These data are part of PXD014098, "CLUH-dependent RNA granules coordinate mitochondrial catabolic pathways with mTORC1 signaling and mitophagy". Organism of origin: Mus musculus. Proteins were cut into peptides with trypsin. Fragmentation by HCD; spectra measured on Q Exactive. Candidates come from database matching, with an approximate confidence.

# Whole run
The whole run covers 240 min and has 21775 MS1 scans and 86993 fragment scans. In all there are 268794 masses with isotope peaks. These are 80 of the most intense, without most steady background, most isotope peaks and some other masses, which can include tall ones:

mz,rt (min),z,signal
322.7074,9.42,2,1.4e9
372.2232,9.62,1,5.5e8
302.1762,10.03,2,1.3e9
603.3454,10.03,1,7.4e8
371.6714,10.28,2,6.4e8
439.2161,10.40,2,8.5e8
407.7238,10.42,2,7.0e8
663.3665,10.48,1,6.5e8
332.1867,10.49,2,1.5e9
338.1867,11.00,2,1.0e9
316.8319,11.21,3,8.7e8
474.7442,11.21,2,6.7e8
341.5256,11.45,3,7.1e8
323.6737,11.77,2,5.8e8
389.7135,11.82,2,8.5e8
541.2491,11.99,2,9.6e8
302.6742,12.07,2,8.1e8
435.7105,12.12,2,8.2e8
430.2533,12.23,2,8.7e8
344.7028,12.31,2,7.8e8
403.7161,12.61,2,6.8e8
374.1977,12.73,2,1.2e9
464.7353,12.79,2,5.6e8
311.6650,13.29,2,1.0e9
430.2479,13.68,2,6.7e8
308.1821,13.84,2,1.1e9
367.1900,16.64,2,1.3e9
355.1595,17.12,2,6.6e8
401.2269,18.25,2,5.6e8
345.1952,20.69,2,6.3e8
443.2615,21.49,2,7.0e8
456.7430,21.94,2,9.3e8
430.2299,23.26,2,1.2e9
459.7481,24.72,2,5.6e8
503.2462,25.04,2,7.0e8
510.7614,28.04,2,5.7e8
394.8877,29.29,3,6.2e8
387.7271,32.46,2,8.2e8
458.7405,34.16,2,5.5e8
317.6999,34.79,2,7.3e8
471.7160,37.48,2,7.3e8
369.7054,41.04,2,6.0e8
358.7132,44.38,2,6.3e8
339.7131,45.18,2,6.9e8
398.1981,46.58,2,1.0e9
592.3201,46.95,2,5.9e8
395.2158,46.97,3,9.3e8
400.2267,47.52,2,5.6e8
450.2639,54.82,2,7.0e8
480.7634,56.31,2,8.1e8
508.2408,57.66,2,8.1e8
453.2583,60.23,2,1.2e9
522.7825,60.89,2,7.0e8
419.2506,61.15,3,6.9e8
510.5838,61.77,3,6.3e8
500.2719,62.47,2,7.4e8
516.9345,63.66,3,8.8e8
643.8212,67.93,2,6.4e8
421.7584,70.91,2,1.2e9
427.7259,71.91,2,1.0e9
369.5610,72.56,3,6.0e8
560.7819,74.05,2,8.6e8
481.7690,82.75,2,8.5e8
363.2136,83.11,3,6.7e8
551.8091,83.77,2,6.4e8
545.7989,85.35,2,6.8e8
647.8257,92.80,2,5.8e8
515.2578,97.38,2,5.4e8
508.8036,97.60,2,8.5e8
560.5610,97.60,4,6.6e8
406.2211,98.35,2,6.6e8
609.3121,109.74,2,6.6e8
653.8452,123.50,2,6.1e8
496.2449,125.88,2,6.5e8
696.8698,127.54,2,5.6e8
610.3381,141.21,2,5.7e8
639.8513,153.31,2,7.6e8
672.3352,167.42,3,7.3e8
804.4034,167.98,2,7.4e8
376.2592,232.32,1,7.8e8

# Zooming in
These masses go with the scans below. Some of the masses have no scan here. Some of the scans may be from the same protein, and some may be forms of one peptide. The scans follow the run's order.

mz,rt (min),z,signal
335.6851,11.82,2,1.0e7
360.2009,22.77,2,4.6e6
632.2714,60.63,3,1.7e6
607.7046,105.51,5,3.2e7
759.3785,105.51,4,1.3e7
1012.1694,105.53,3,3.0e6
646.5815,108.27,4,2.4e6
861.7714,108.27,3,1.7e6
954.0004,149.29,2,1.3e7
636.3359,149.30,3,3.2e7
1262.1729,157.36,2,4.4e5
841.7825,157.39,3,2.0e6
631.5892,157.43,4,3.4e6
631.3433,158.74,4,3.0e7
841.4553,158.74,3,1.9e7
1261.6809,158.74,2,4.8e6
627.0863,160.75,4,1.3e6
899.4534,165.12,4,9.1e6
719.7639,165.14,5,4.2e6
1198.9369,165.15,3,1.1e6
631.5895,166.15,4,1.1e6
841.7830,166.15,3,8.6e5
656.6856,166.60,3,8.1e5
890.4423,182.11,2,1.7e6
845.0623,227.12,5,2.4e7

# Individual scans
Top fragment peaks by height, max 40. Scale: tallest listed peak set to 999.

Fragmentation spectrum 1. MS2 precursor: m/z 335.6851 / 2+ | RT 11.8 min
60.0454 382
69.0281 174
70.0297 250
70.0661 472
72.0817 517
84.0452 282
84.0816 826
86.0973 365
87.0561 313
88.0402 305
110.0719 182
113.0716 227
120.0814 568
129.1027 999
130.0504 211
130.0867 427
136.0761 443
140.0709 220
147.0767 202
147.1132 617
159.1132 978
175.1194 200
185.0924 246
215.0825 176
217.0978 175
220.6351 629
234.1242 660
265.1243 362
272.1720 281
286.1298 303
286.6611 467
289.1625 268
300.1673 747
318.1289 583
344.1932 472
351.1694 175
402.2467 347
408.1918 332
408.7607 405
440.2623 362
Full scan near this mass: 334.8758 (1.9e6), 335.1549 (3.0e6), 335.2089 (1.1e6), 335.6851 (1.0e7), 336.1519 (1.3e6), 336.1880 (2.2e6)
Potential peptides:
#1 AGS(-h2o)ALNR, 35%
#2 something else, 65%
Source protein: Aconitate hydratase, mitochondrial (Aco2, Q99KI0), if the peptide is right
Matched peaks:
| m/z | ion |
|---|---|
| 86.0973 | imm(L/I) |
| 87.0561 | imm(N) |
| 175.1194 | y1 |
| 289.1625 | y2 |
| 300.1673 | y6²⁺ |
| 402.2467 | y3 |

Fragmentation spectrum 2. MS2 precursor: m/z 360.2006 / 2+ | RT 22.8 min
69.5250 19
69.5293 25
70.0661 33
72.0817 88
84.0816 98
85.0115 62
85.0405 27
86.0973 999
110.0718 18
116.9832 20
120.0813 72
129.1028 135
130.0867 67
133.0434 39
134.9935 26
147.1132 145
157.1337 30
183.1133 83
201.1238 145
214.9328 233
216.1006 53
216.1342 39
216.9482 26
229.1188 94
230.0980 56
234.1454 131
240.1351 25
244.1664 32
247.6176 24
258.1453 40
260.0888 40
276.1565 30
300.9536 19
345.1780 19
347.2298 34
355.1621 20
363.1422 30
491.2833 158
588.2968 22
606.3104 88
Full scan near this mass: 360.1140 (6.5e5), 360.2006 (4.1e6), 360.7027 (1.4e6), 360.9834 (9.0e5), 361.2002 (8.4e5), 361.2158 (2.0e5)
Potential peptides:
#1 LDGSLSK, 99%
Source protein: Mitochondrial inner membrane m-AAA protease component AFG3L1 (Afg3l1, Q920A7)
Matched peaks:
| m/z | ion |
|---|---|
| 84.0816 | imm(K-NH3) |
| 86.0973 | imm(L/I) |
| 129.1028 | y1-H2O |
| 130.0867 | y1-NH3 |
| 147.1132 | y1 |
| 201.1238 | a2 |
| 216.1342 | y2-H2O |
| 229.1188 | b2 |
| 234.1454 | y2 |
| 258.1453 | a3 |
| 260.0888 | internal DGS |
| 345.1780 | internal GSLS |
| 347.2298 | y3 |
| 355.1621 | b4-H2O |
| 491.2833 | y5 |
| 588.2968 | y6-H2O |
| 606.3104 | y6 |

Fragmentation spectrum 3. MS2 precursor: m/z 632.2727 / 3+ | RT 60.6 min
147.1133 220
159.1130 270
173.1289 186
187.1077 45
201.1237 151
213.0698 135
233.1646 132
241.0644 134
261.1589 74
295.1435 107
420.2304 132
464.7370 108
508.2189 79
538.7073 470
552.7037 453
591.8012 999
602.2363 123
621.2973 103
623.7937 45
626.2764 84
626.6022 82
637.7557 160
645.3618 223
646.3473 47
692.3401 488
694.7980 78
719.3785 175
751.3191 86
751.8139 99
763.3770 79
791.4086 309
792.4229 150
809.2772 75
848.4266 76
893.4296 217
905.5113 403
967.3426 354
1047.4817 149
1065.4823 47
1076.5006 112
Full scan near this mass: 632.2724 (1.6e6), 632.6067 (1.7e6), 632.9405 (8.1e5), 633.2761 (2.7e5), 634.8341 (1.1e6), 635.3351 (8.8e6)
Potential peptides:
#1 C(pyrocam)YRC(cam)GETGHVAINC(cam)SK, 70%
#2 something else, 30%
Source protein: CCHC-type zinc finger nucleic acid binding protein (Cnbp, P53996), if the peptide is right
Matched peaks:
| m/z | ion |
|---|---|
| 147.1133 | y1 |
| 464.7370 | y8²⁺ |
| 508.2189 | y4 |
| 552.7037 | b9²⁺ |
| 602.2363 | b10²⁺ |
| 621.2973 | y5 |
| 626.6022 | precursor-NH3³⁺ |
| 637.7557 | b11²⁺ |
| 692.3401 | y6 |
| 751.3191 | b13²⁺ |
| 751.8139 | b13²⁺+i |
| 791.4086 | y7 |
| 809.2772 | b6 |
| 967.3426 | b8 |

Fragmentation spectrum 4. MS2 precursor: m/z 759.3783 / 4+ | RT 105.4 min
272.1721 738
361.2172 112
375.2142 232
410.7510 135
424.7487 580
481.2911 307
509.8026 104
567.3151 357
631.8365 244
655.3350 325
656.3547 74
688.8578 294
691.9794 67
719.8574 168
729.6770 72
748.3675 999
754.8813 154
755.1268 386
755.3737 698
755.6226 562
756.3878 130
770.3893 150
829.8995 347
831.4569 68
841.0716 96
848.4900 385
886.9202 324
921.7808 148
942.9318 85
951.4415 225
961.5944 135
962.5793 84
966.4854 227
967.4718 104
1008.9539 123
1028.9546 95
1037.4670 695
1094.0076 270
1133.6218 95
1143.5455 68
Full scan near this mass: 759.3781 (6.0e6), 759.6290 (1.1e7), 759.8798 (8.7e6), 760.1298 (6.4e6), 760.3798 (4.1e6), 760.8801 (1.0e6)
Potential peptides:
#1 HGIRWVVIGDENYGEGSSREHAALEPR, 99%
Source protein: Aconitate hydratase, mitochondrial (Aco2, Q99KI0)
Matched peaks:
| m/z | ion |
|---|---|
| 272.1721 | y2 |
| 375.2142 | b6²⁺ |
| 424.7487 | b7²⁺ |
| 481.2911 | b8²⁺ |
| 509.8026 | b9²⁺ |
| 567.3151 | b10²⁺ |
| 631.8365 | b11²⁺ |
| 655.3350 | y12²⁺ |
| 688.8578 | b12²⁺ |
| 691.9794 | y19³⁺ |
| 719.8574 | y13²⁺ |
| 729.6770 | y20³⁺ |
| 748.3675 | y14²⁺ |
| 754.8813 | precursor-H2O⁴⁺ |
| 755.1268 | precursor-NH3⁴⁺ |
| 755.3737 | precursor-NH3⁴⁺+i |
| 755.6226 | precursor-NH3⁴⁺+2i |
| 770.3893 | b13²⁺ |
| 829.8995 | y15²⁺ |
| 831.4569 | b7-NH3 |
| 841.0716 | b23³⁺ |
| 848.4900 | b7 |
| 886.9202 | y16²⁺ |
| 921.7808 | b25³⁺ |
| 942.9318 | y17-NH3²⁺ |
| 951.4415 | y17²⁺ |
| 966.4854 | y26³⁺ |
| 1008.9539 | y18²⁺ |
| 1028.9546 | y19-NH3²⁺ |
| 1037.4670 | y19²⁺ |
| 1094.0076 | y20²⁺ |
| 1133.6218 | b10 |
| 1143.5455 | y21²⁺ |

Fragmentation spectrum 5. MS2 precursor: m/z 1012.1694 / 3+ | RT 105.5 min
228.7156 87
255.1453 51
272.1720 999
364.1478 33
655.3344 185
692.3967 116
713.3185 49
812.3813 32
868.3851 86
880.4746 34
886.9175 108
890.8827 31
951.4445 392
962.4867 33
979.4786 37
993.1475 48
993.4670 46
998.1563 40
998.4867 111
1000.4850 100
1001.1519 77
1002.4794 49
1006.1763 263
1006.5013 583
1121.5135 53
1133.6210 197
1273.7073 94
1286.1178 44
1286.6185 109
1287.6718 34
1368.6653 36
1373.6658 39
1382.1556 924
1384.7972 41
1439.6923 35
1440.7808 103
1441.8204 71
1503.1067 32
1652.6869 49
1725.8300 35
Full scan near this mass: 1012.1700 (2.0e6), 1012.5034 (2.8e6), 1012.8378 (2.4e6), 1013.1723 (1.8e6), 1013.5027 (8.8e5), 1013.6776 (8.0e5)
The same neutral mass as scan 4, in a different charge state and at about the same time. Shared peaks include scan 4's b10, y2, y12²⁺, y16²⁺ and y17²⁺.
Potential peptides:
#1 HGIRWVVIGDENYGEGSSREHAALEPR, 60%
#2 something else, 40%
Source protein: Aconitate hydratase, mitochondrial (Aco2, Q99KI0), if the peptide is right
Matched peaks:
| m/z | ion |
|---|---|
| 255.1453 | y2-NH3 |
| 272.1720 | y2 |
| 655.3344 | y12²⁺ |
| 886.9175 | y16²⁺ |
| 951.4445 | y17²⁺ |
| 1006.1763 | precursor-H2O³⁺ |
| 1006.5013 | precursor-NH3³⁺ |
| 1133.6210 | b10 |
| 1286.1178 | y23²⁺ |
| 1286.6185 | y23²⁺+i |
| 1373.6658 | b25-NH3²⁺ |
| 1382.1556 | b25²⁺ |
| 1725.8300 | b15 |

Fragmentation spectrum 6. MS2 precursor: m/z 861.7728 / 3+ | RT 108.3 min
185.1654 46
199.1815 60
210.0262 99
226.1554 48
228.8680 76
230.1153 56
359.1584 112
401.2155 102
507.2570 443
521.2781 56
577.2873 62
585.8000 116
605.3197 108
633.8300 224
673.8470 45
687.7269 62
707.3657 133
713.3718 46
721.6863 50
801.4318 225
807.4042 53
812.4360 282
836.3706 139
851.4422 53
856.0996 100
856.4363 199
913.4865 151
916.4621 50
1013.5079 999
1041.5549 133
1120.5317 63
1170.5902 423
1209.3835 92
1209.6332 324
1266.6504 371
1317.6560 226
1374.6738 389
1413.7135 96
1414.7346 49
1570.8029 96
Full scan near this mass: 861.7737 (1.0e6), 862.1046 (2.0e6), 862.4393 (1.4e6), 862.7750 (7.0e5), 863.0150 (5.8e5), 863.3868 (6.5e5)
Potential peptides:
#1 ANSVRNAVTQEFGPVPDTARYYK, 90%
Source protein: Aconitate hydratase, mitochondrial (Aco2, Q99KI0)
Matched peaks:
| m/z | ion |
|---|---|
| 230.1153 | internal TQ |
| 359.1584 | internal TQE |
| 401.2155 | y6²⁺ |
| 507.2570 | y8²⁺ |
| 521.2781 | b10²⁺ |
| 577.2873 | b11-NH3²⁺ |
| 585.8000 | b11²⁺ |
| 605.3197 | y10²⁺ |
| 633.8300 | y11²⁺ |
| 707.3657 | y12²⁺ |
| 713.3718 | b7 |
| 801.4318 | y6 |
| 812.4360 | b8 |
| 856.0996 | precursor-NH3³⁺ |
| 856.4363 | precursor-NH3³⁺+i |
| 913.4865 | b9 |
| 916.4621 | y7 |
| 1013.5079 | y8 |
| 1041.5549 | b10 |
| 1170.5902 | b11 |
| 1209.6332 | y10 |
| 1266.6504 | y11 |
| 1317.6560 | b12 |
| 1374.6738 | b13 |
| 1413.7135 | y12 |
| 1570.8029 | b15 |

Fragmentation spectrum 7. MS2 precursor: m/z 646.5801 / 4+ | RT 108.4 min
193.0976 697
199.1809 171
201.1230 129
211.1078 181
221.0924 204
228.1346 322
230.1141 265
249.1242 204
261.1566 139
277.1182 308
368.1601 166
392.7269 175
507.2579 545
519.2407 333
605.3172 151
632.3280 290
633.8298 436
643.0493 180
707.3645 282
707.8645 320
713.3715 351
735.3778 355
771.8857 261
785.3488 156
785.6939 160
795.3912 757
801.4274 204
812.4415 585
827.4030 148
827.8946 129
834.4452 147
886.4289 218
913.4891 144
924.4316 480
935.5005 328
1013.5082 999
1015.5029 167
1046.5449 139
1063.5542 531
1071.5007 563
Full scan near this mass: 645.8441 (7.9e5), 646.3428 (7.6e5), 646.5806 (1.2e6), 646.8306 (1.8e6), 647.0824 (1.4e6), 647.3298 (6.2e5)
The same neutral mass as scan 6, in a different charge state and at about the same time. Recurring here: scan 6's b8, b9, y6, y8, y8²⁺, y10²⁺, y11²⁺ and y12²⁺.
Potential peptides:
#1 ANSVRNAVTQEFGPVPDTARYYK, 90%
Source protein: Aconitate hydratase, mitochondrial (Aco2, Q99KI0)
Matched peaks:
| m/z | ion |
|---|---|
| 507.2579 | y8²⁺ |
| 605.3172 | y10²⁺ |
| 633.8298 | y11²⁺ |
| 707.3645 | y12²⁺ |
| 707.8645 | y12²⁺+i |
| 713.3715 | b7 |
| 771.8857 | y13²⁺ |
| 801.4274 | y6 |
| 812.4415 | b8 |
| 827.4030 | y14-NH3²⁺ |
| 913.4891 | b9 |
| 1013.5082 | y8 |
Probably co-isolated: GYFEYIEENK/2 at m/z 646.30, with b2 221.0924, y2 261.1566, b3 368.1601, y4 519.2407, y5 632.3280, y6 795.3912, y7 924.4316, y8 1071.5007

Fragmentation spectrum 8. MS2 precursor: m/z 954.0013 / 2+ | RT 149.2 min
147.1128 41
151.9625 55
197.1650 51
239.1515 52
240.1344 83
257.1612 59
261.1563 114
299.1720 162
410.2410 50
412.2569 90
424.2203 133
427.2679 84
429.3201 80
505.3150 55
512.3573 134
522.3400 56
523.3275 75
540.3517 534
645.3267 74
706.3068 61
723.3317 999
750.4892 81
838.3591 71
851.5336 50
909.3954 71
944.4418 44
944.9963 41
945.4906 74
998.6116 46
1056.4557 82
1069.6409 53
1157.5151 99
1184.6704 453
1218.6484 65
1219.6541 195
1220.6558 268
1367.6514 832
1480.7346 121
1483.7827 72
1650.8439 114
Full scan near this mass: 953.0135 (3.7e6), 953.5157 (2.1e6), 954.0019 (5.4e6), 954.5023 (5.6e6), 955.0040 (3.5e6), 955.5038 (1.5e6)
Potential peptides:
#1 KQGLLPLTFADPSDYNK, 99%
Source protein: Aconitate hydratase, mitochondrial (Aco2, Q99KI0)
Matched peaks:
| m/z | ion |
|---|---|
| 147.1128 | y1 |
| 239.1515 | b2-H2O |
| 240.1344 | b2-NH3 |
| 257.1612 | b2 |
| 261.1563 | y2 |
| 299.1720 | internal QGL |
| 410.2410 | b4-NH3 |
| 412.2569 | internal QGLL |
| 424.2203 | y3 |
| 427.2679 | b4 |
| 512.3573 | a5 |
| 522.3400 | b5-H2O |
| 523.3275 | b5-NH3 |
| 540.3517 | b5 |
| 645.3267 | internal PLTFAD |
| 706.3068 | y6-NH3 |
| 723.3317 | y6 |
| 750.4892 | b7 |
| 838.3591 | y7 |
| 851.5336 | b8 |
| 909.3954 | y8 |
| 944.9963 | precursor-H2O²⁺ |
| 945.4906 | precursor-NH3²⁺ |
| 998.6116 | b9 |
| 1069.6409 | b10 |
| 1157.5151 | y10 |
| 1184.6704 | b11 |
| 1367.6514 | y12 |
| 1480.7346 | y13 |
| 1483.7827 | b14 |
| 1650.8439 | y15 |

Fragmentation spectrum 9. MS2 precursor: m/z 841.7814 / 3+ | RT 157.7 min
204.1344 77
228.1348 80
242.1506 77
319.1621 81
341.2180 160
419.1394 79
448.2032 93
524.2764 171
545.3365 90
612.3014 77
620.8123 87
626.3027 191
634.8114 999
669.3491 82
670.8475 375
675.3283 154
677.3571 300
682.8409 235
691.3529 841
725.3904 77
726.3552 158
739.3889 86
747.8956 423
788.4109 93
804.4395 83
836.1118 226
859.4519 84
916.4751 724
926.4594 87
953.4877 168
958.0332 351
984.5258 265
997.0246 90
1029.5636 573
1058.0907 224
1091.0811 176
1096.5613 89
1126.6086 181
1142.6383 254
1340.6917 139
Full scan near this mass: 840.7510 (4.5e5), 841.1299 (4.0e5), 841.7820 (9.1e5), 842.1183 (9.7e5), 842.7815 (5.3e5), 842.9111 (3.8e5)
Potential peptides:
#1 FRGHLDNISNNLLIGAINIEN(deam)GK, 98%
Source protein: Aconitate hydratase, mitochondrial (Aco2, Q99KI0)
Matched peaks:
| m/z | ion |
|---|---|
| 204.1344 | y2 |
| 228.1348 | internal NI |
| 242.1506 | internal IGA |
| 319.1621 | y3 |
| 341.2180 | internal NLL |
| 448.2032 | y4 |
| 626.3027 | b11-NH3²⁺ |
| 634.8114 | b11²⁺ |
| 675.3283 | y6 |
| 682.8409 | b12-NH3²⁺ |
| 691.3529 | b12²⁺ |
| 739.3889 | b13-NH3²⁺ |
| 747.8956 | b13²⁺ |
| 788.4109 | y7 |
| 804.4395 | b14²⁺ |
| 836.1118 | precursor-NH3³⁺ |
| 859.4519 | y8 |
| 916.4751 | y9 |
| 953.4877 | b8 |
| 1029.5636 | y10 |
| 1142.6383 | y11 |

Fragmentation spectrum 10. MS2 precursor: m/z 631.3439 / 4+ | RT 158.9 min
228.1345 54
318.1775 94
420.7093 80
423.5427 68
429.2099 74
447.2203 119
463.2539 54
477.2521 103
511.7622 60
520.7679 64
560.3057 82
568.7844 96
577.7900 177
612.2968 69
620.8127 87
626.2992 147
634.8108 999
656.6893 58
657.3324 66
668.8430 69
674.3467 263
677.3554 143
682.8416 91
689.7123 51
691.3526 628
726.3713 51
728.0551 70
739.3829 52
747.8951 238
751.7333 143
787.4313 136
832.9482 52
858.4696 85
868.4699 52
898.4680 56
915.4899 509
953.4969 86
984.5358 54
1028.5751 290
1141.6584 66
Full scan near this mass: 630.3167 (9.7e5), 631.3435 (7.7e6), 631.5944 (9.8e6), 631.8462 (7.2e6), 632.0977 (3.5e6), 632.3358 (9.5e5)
Relative to scan 9, this peptide measures about 0.98 Da lighter. The peaks in common include scan 9's b8, b11²⁺, b12²⁺ and b13²⁺. Moved by the same mass: that scan's y3 to 318.1775, y4 to 447.2203, y6 to 674.3467, y7 to 787.4313, y8 to 858.4696.
Potential peptides:
#1 FRGHLDNISNNLLIGAINIENGK, 99%
Source protein: Aconitate hydratase, mitochondrial (Aco2, Q99KI0)
Matched peaks:
| m/z | ion |
|---|---|
| 228.1345 | internal NI |
| 318.1775 | y3 |
| 420.7093 | b7²⁺ |
| 423.5427 | b11³⁺ |
| 429.2099 | y4-H2O |
| 447.2203 | y4 |
| 477.2521 | b8²⁺ |
| 511.7622 | b9-H2O²⁺ |
| 520.7679 | b9²⁺ |
| 560.3057 | y5 |
| 568.7844 | b10-H2O²⁺ |
| 577.7900 | b10²⁺ |
| 626.2992 | b11-NH3²⁺ |
| 634.8108 | b11²⁺ |
| 674.3467 | y6 |
| 682.8416 | b12-NH3²⁺ |
| 691.3526 | b12²⁺ |
| 726.3713 | b6 |
| 739.3829 | b13-NH3²⁺ |
| 747.8951 | b13²⁺ |
| 787.4313 | y7 |
| 832.9482 | b15²⁺ |
| 858.4696 | y8 |
| 868.4699 | b16²⁺ |
| 898.4680 | y9-NH3 |
| 915.4899 | y9 |
| 953.4969 | b8 |
| 1028.5751 | y10 |
| 1141.6584 | y11 |

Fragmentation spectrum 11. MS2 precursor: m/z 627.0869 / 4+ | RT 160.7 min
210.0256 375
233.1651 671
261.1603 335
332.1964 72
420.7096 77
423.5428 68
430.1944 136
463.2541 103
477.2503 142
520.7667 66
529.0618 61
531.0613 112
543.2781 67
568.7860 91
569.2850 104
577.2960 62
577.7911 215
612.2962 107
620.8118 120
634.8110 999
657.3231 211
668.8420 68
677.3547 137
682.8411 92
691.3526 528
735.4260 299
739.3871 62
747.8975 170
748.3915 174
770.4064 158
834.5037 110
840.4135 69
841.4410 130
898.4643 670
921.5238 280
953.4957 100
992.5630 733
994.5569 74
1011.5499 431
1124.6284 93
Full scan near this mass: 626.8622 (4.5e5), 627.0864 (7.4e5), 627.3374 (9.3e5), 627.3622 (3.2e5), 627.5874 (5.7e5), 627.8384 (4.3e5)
Against scan 10, this peptide measures about 17.03 Da lighter. The peaks in common include that scan's b8, b8²⁺, b9²⁺, b10²⁺, b11²⁺, b11³⁺, b12²⁺ and b13²⁺. Moved by the same mass: that scan's y4 to 430.1944, y5 to 543.2781, y6 to 657.3231, y7 to 770.4064, y8 to 841.4410.
Potential peptides:
#1 FRGHLDNISNNLLIGAINIEN(-nh3)GK, 70%
#2 something else, 30%
Source protein: Aconitate hydratase, mitochondrial (Aco2, Q99KI0), if the peptide is right
Matched peaks:
| m/z | ion |
|---|---|
| 420.7096 | b7²⁺ |
| 423.5428 | b11³⁺ |
| 430.1944 | y4 |
| 477.2503 | b8²⁺ |
| 520.7667 | b9²⁺ |
| 543.2781 | y5 |
| 568.7860 | b10-H2O²⁺ |
| 569.2850 | b10-H2O²⁺+i |
| 577.7911 | b10²⁺ |
| 634.8110 | b11²⁺ |
| 657.3231 | y6 |
| 682.8411 | b12-NH3²⁺ |
| 691.3526 | b12²⁺ |
| 739.3871 | b13-NH3²⁺ |
| 747.8975 | b13²⁺ |
| 770.4064 | y7 |
| 840.4135 | b7 |
| 841.4410 | y8 |
| 898.4643 | y9 |
| 953.4957 | b8 |
| 1011.5499 | y10 |
| 1124.6284 | y11 |

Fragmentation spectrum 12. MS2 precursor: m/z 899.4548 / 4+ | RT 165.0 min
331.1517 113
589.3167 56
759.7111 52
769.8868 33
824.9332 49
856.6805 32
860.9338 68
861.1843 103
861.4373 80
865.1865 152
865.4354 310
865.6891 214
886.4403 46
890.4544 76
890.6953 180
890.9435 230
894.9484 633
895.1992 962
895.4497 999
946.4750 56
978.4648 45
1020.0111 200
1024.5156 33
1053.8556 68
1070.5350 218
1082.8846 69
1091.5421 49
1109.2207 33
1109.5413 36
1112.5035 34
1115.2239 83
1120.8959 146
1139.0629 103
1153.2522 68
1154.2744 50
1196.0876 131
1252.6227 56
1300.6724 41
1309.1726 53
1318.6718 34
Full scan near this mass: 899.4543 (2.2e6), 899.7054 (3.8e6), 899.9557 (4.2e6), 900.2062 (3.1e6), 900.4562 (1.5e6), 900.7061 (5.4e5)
Potential peptides:
#1 HPNGTQETILLNHTFNETQIEWFRAGSALNR, 90%
Source protein: Aconitate hydratase, mitochondrial (Aco2, Q99KI0)
Matched peaks:
| m/z | ion |
|---|---|
| 331.1517 | b3-H2O |
| 589.3167 | y10²⁺ |
| 759.7111 | y19³⁺ |
| 769.8868 | b14-H2O²⁺ |
| 824.9332 | y14²⁺ |
| 865.1865 | y30⁴⁺ |
| 865.4354 | y30⁴⁺+i |
| 865.6891 | y30⁴⁺+2i |
| 894.9484 | precursor-H2O⁴⁺ |
| 895.1992 | precursor-NH3⁴⁺ |
| 895.4497 | precursor-NH3⁴⁺+i |
| 946.4750 | y16²⁺ |
| 978.4648 | b9 |
| 1020.0111 | y17²⁺ |
| 1070.5350 | y18²⁺ |
| 1082.8846 | y28³⁺ |
| 1091.5421 | b10 |
| 1120.8959 | y29³⁺ |
| 1139.0629 | y19²⁺ |
| 1153.2522 | y30³⁺ |
| 1196.0876 | y20²⁺ |
| 1252.6227 | y21²⁺ |
| 1300.6724 | b12-H2O |
| 1309.1726 | y22²⁺ |
| 1318.6718 | b12 |

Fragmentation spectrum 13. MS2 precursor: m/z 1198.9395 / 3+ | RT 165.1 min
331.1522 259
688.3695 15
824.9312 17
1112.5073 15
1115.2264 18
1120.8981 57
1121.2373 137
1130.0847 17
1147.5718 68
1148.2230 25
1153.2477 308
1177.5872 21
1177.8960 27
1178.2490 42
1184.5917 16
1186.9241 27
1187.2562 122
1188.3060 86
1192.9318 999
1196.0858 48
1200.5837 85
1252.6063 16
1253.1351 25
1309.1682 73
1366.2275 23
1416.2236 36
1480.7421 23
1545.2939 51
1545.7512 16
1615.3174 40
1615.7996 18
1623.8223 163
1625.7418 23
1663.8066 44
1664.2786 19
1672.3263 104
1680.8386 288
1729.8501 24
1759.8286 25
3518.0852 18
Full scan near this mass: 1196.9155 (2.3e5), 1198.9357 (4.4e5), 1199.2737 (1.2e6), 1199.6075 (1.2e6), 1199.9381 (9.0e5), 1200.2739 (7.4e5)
Same neutral mass as scan 12, in a different charge state and at about the same time. Shared peaks include scan 12's y14²⁺, y20²⁺, y21²⁺, y22²⁺, y29³⁺ and y30³⁺.
Potential peptides:
#1 HPNGTQETILLNHTFNETQIEWFRAGSALNR, 90%
Source protein: Aconitate hydratase, mitochondrial (Aco2, Q99KI0)
Matched peaks:
| m/z | ion |
|---|---|
| 331.1522 | b3-H2O |
| 688.3695 | y7 |
| 824.9312 | y14²⁺ |
| 1120.8981 | y29³⁺ |
| 1121.2373 | y29³⁺+i |
| 1153.2477 | y30³⁺ |
| 1192.9318 | precursor-H2O³⁺ |
| 1196.0858 | y20²⁺ |
| 1200.5837 | b21-H2O²⁺ |
| 1252.6063 | y21²⁺ |
| 1309.1682 | y22²⁺ |
| 1416.2236 | y24²⁺ |
| 1480.7421 | y25²⁺ |
| 1615.3174 | y28-NH3²⁺ |
| 1623.8223 | y28²⁺ |
| 1672.3263 | y29-NH3²⁺ |
| 1680.8386 | y29²⁺ |

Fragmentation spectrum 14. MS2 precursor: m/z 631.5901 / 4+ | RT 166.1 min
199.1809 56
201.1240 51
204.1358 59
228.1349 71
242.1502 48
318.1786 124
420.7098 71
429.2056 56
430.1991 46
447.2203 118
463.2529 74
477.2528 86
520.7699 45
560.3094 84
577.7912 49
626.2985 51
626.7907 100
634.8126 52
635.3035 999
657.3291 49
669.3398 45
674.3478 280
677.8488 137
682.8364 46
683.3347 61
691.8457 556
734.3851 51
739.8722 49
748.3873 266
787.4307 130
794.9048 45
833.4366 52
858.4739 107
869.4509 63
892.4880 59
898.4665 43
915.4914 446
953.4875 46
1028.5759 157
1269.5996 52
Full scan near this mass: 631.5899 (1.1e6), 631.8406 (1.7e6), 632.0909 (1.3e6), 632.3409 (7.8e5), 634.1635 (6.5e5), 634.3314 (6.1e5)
Compared with scan 10, the neutral mass is about 0.98 Da heavier. Recurring here: that scan's y3, y4, y5, y6, y7, y8, y9 and y10. Moved by the same mass, divided by the ion's charge: scan 10's b11²⁺ to 635.3035, b12²⁺ to 691.8457, b13²⁺ to 748.3873, b15²⁺ to 833.4366.
Potential peptides:
#1 FRGHLDNISNN(deam)LLIGAINIENGK, 90%
#2 FRGHLDNISN(deam)NLLIGAINIENGK, 5%
The peaks do not settle the modification site.
Source protein: Aconitate hydratase, mitochondrial (Aco2, Q99KI0)
Matched peaks (first sequence):
| m/z | ion |
|---|---|
| 201.1240 | internal IS |
| 204.1358 | y2 |
| 228.1349 | internal NI |
| 242.1502 | internal IGA |
| 318.1786 | y3 |
| 420.7098 | b7²⁺ |
| 429.2056 | y4-H2O |
| 447.2203 | y4 |
| 477.2528 | b8²⁺ |
| 520.7699 | b9²⁺ |
| 560.3094 | y5 |
| 577.7912 | b10²⁺ |
| 626.2985 | b11-H2O²⁺ |
| 626.7907 | b11-NH3²⁺ |
| 635.3035 | b11²⁺ |
| 674.3478 | y6 |
| 682.8364 | b12-H2O²⁺ |
| 683.3347 | b12-NH3²⁺ |
| 691.8457 | b12²⁺ |
| 739.8722 | b13-NH3²⁺ |
| 748.3873 | b13²⁺ |
| 787.4307 | y7 |
| 833.4366 | b15²⁺ |
| 858.4739 | y8 |
| 898.4665 | y9-NH3 |
| 915.4914 | y9 |
| 1028.5759 | y10 |
| 1269.5996 | b11 |

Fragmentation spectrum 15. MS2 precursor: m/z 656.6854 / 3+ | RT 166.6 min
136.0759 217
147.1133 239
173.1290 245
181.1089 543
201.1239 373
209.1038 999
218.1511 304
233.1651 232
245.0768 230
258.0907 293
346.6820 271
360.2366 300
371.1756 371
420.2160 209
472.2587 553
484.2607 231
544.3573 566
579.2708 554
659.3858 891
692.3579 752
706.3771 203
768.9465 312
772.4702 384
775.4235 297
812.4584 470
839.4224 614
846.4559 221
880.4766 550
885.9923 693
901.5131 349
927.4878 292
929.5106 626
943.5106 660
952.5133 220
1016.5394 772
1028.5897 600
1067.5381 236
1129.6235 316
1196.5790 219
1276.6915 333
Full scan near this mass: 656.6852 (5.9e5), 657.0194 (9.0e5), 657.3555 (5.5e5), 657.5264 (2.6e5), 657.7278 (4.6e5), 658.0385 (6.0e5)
Potential peptides:
#1 HAPC(cam)ILFIDEIDAIGRK, 99%
Source protein: Mitochondrial inner membrane m-AAA protease component AFG3L1 (Afg3l1, Q920A7)
Matched peaks:
| m/z | ion |
|---|---|
| 147.1133 | y1 |
| 181.1089 | a2 |
| 209.1038 | b2 |
| 245.0768 | internal DE |
| 258.0907 | internal PC(cam) |
| 346.6820 | b6²⁺ |
| 360.2366 | y3 |
| 371.1756 | internal PC(cam)I |
| 420.2160 | b7²⁺ |
| 484.2607 | internal PC(cam)IL |
| 544.3573 | y5 |
| 579.2708 | b5 |
| 659.3858 | y6 |
| 692.3579 | b6 |
| 772.4702 | y7 |
| 839.4224 | b7 |
| 880.4766 | y15²⁺ |
| 901.5131 | y8 |
| 952.5133 | b8 |
| 1016.5394 | y9 |
| 1067.5381 | b9 |
| 1129.6235 | y10 |
| 1196.5790 | b10 |
| 1276.6915 | y11 |

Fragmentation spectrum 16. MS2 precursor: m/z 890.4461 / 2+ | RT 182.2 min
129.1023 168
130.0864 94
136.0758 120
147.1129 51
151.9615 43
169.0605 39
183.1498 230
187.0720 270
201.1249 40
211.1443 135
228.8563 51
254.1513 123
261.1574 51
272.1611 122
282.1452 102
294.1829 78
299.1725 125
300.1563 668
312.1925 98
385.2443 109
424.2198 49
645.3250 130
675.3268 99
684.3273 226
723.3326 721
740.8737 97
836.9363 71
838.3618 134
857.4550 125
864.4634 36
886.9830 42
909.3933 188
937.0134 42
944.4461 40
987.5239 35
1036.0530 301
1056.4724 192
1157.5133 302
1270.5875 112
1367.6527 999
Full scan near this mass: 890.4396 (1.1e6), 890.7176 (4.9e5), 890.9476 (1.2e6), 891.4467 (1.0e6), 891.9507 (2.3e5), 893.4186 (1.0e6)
Compared with scan 8, this peptide measures about 127.11 Da lighter. Recurring here: that scan's y1, y2, y3, y6, y7, y8, y10 and y12. Shifted by that mass: scan 8's b4 to 300.1563 (b3 here).
Potential peptides:
#1 Q(deam)GLLPLTFADPSDYNK, 99%
Source protein: Aconitate hydratase, mitochondrial (Aco2, Q99KI0)
Matched peaks:
| m/z | ion |
|---|---|
| 129.1023 | y1-H2O |
| 130.0864 | y1-NH3 |
| 136.0758 | imm(Y) |
| 147.1129 | y1 |
| 169.0605 | b2-H2O |
| 183.1498 | internal LP-CO |
| 187.0720 | b2 |
| 211.1443 | internal LP |
| 261.1574 | y2 |
| 272.1611 | a3 |
| 282.1452 | b3-H2O |
| 294.1829 | internal PLT-H2O |
| 300.1563 | b3 |
| 312.1925 | internal PLT |
| 424.2198 | y3 |
| 645.3250 | internal PLTFAD |
| 675.3268 | y12-H2O²⁺ |
| 684.3273 | y12²⁺ |
| 723.3326 | y6 |
| 740.8737 | y13²⁺ |
| 838.3618 | y7 |
| 909.3933 | y8 |
| 1056.4724 | y9 |
| 1157.5133 | y10 |
| 1270.5875 | y11 |
| 1367.6527 | y12 |

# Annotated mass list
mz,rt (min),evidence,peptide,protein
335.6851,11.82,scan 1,AGS(-h2o)ALNR (only a guess),"Aco2, if the peptide is right"
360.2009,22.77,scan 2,LDGSLSK,Afg3l1
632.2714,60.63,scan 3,C(pyrocam)YRC(cam)GETGHVAINC(cam)SK (uncertain),"Cnbp, if the peptide is right"
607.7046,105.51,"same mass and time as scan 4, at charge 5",HGIRWVVIGDENYGEGSSREHAALEPR,Aco2
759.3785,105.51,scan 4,HGIRWVVIGDENYGEGSSREHAALEPR,Aco2
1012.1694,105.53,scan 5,HGIRWVVIGDENYGEGSSREHAALEPR (uncertain),"Aco2, if the peptide is right"
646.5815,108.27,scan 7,ANSVRNAVTQEFGPVPDTARYYK,Aco2
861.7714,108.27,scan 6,ANSVRNAVTQEFGPVPDTARYYK,Aco2
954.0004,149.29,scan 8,KQGLLPLTFADPSDYNK,Aco2
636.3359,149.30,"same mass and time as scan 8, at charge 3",KQGLLPLTFADPSDYNK,Aco2
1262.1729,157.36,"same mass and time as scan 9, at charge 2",FRGHLDNISNNLLIGAINIEN(deam)GK,Aco2
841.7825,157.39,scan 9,FRGHLDNISNNLLIGAINIEN(deam)GK,Aco2
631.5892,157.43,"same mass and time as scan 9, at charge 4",FRGHLDNISNNLLIGAINIEN(deam)GK,Aco2
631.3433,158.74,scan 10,FRGHLDNISNNLLIGAINIENGK,Aco2
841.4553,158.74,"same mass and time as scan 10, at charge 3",FRGHLDNISNNLLIGAINIENGK,Aco2
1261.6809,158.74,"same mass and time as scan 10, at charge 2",FRGHLDNISNNLLIGAINIENGK,Aco2
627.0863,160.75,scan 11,FRGHLDNISNNLLIGAINIEN(-nh3)GK (uncertain),"Aco2, if the peptide is right"
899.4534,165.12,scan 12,HPNGTQETILLNHTFNETQIEWFRAGSALNR,Aco2
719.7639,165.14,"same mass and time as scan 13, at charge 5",HPNGTQETILLNHTFNETQIEWFRAGSALNR,Aco2
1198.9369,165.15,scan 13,HPNGTQETILLNHTFNETQIEWFRAGSALNR,Aco2
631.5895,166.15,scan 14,FRGHLDNISNN(deam)LLIGAINIENGK (site uncertain),Aco2
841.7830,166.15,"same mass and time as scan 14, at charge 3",FRGHLDNISNN(deam)LLIGAINIENGK (site uncertain),Aco2
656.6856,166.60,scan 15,HAPC(cam)ILFIDEIDAIGRK,Afg3l1
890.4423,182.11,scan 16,Q(deam)GLLPLTFADPSDYNK,Aco2
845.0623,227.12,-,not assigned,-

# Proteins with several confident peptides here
- Scans 2 and 15: 2 peptides of Mitochondrial inner membrane m-AAA protease component AFG3L1 (Afg3l1, Q920A7). These scans cover residues 391-407 and 488-494 of its 789 residues.
- Scans 4, 6, 7, 8, 9, 10, 12, 13, 14 and 16: 6 peptides of Aconitate hydratase, mitochondrial (Aco2, Q99KI0). These scans cover residues 606-651, 653-679, 701-717 and 744-774 of its 780 residues. Scans 1, 5 and 11 may belong here too.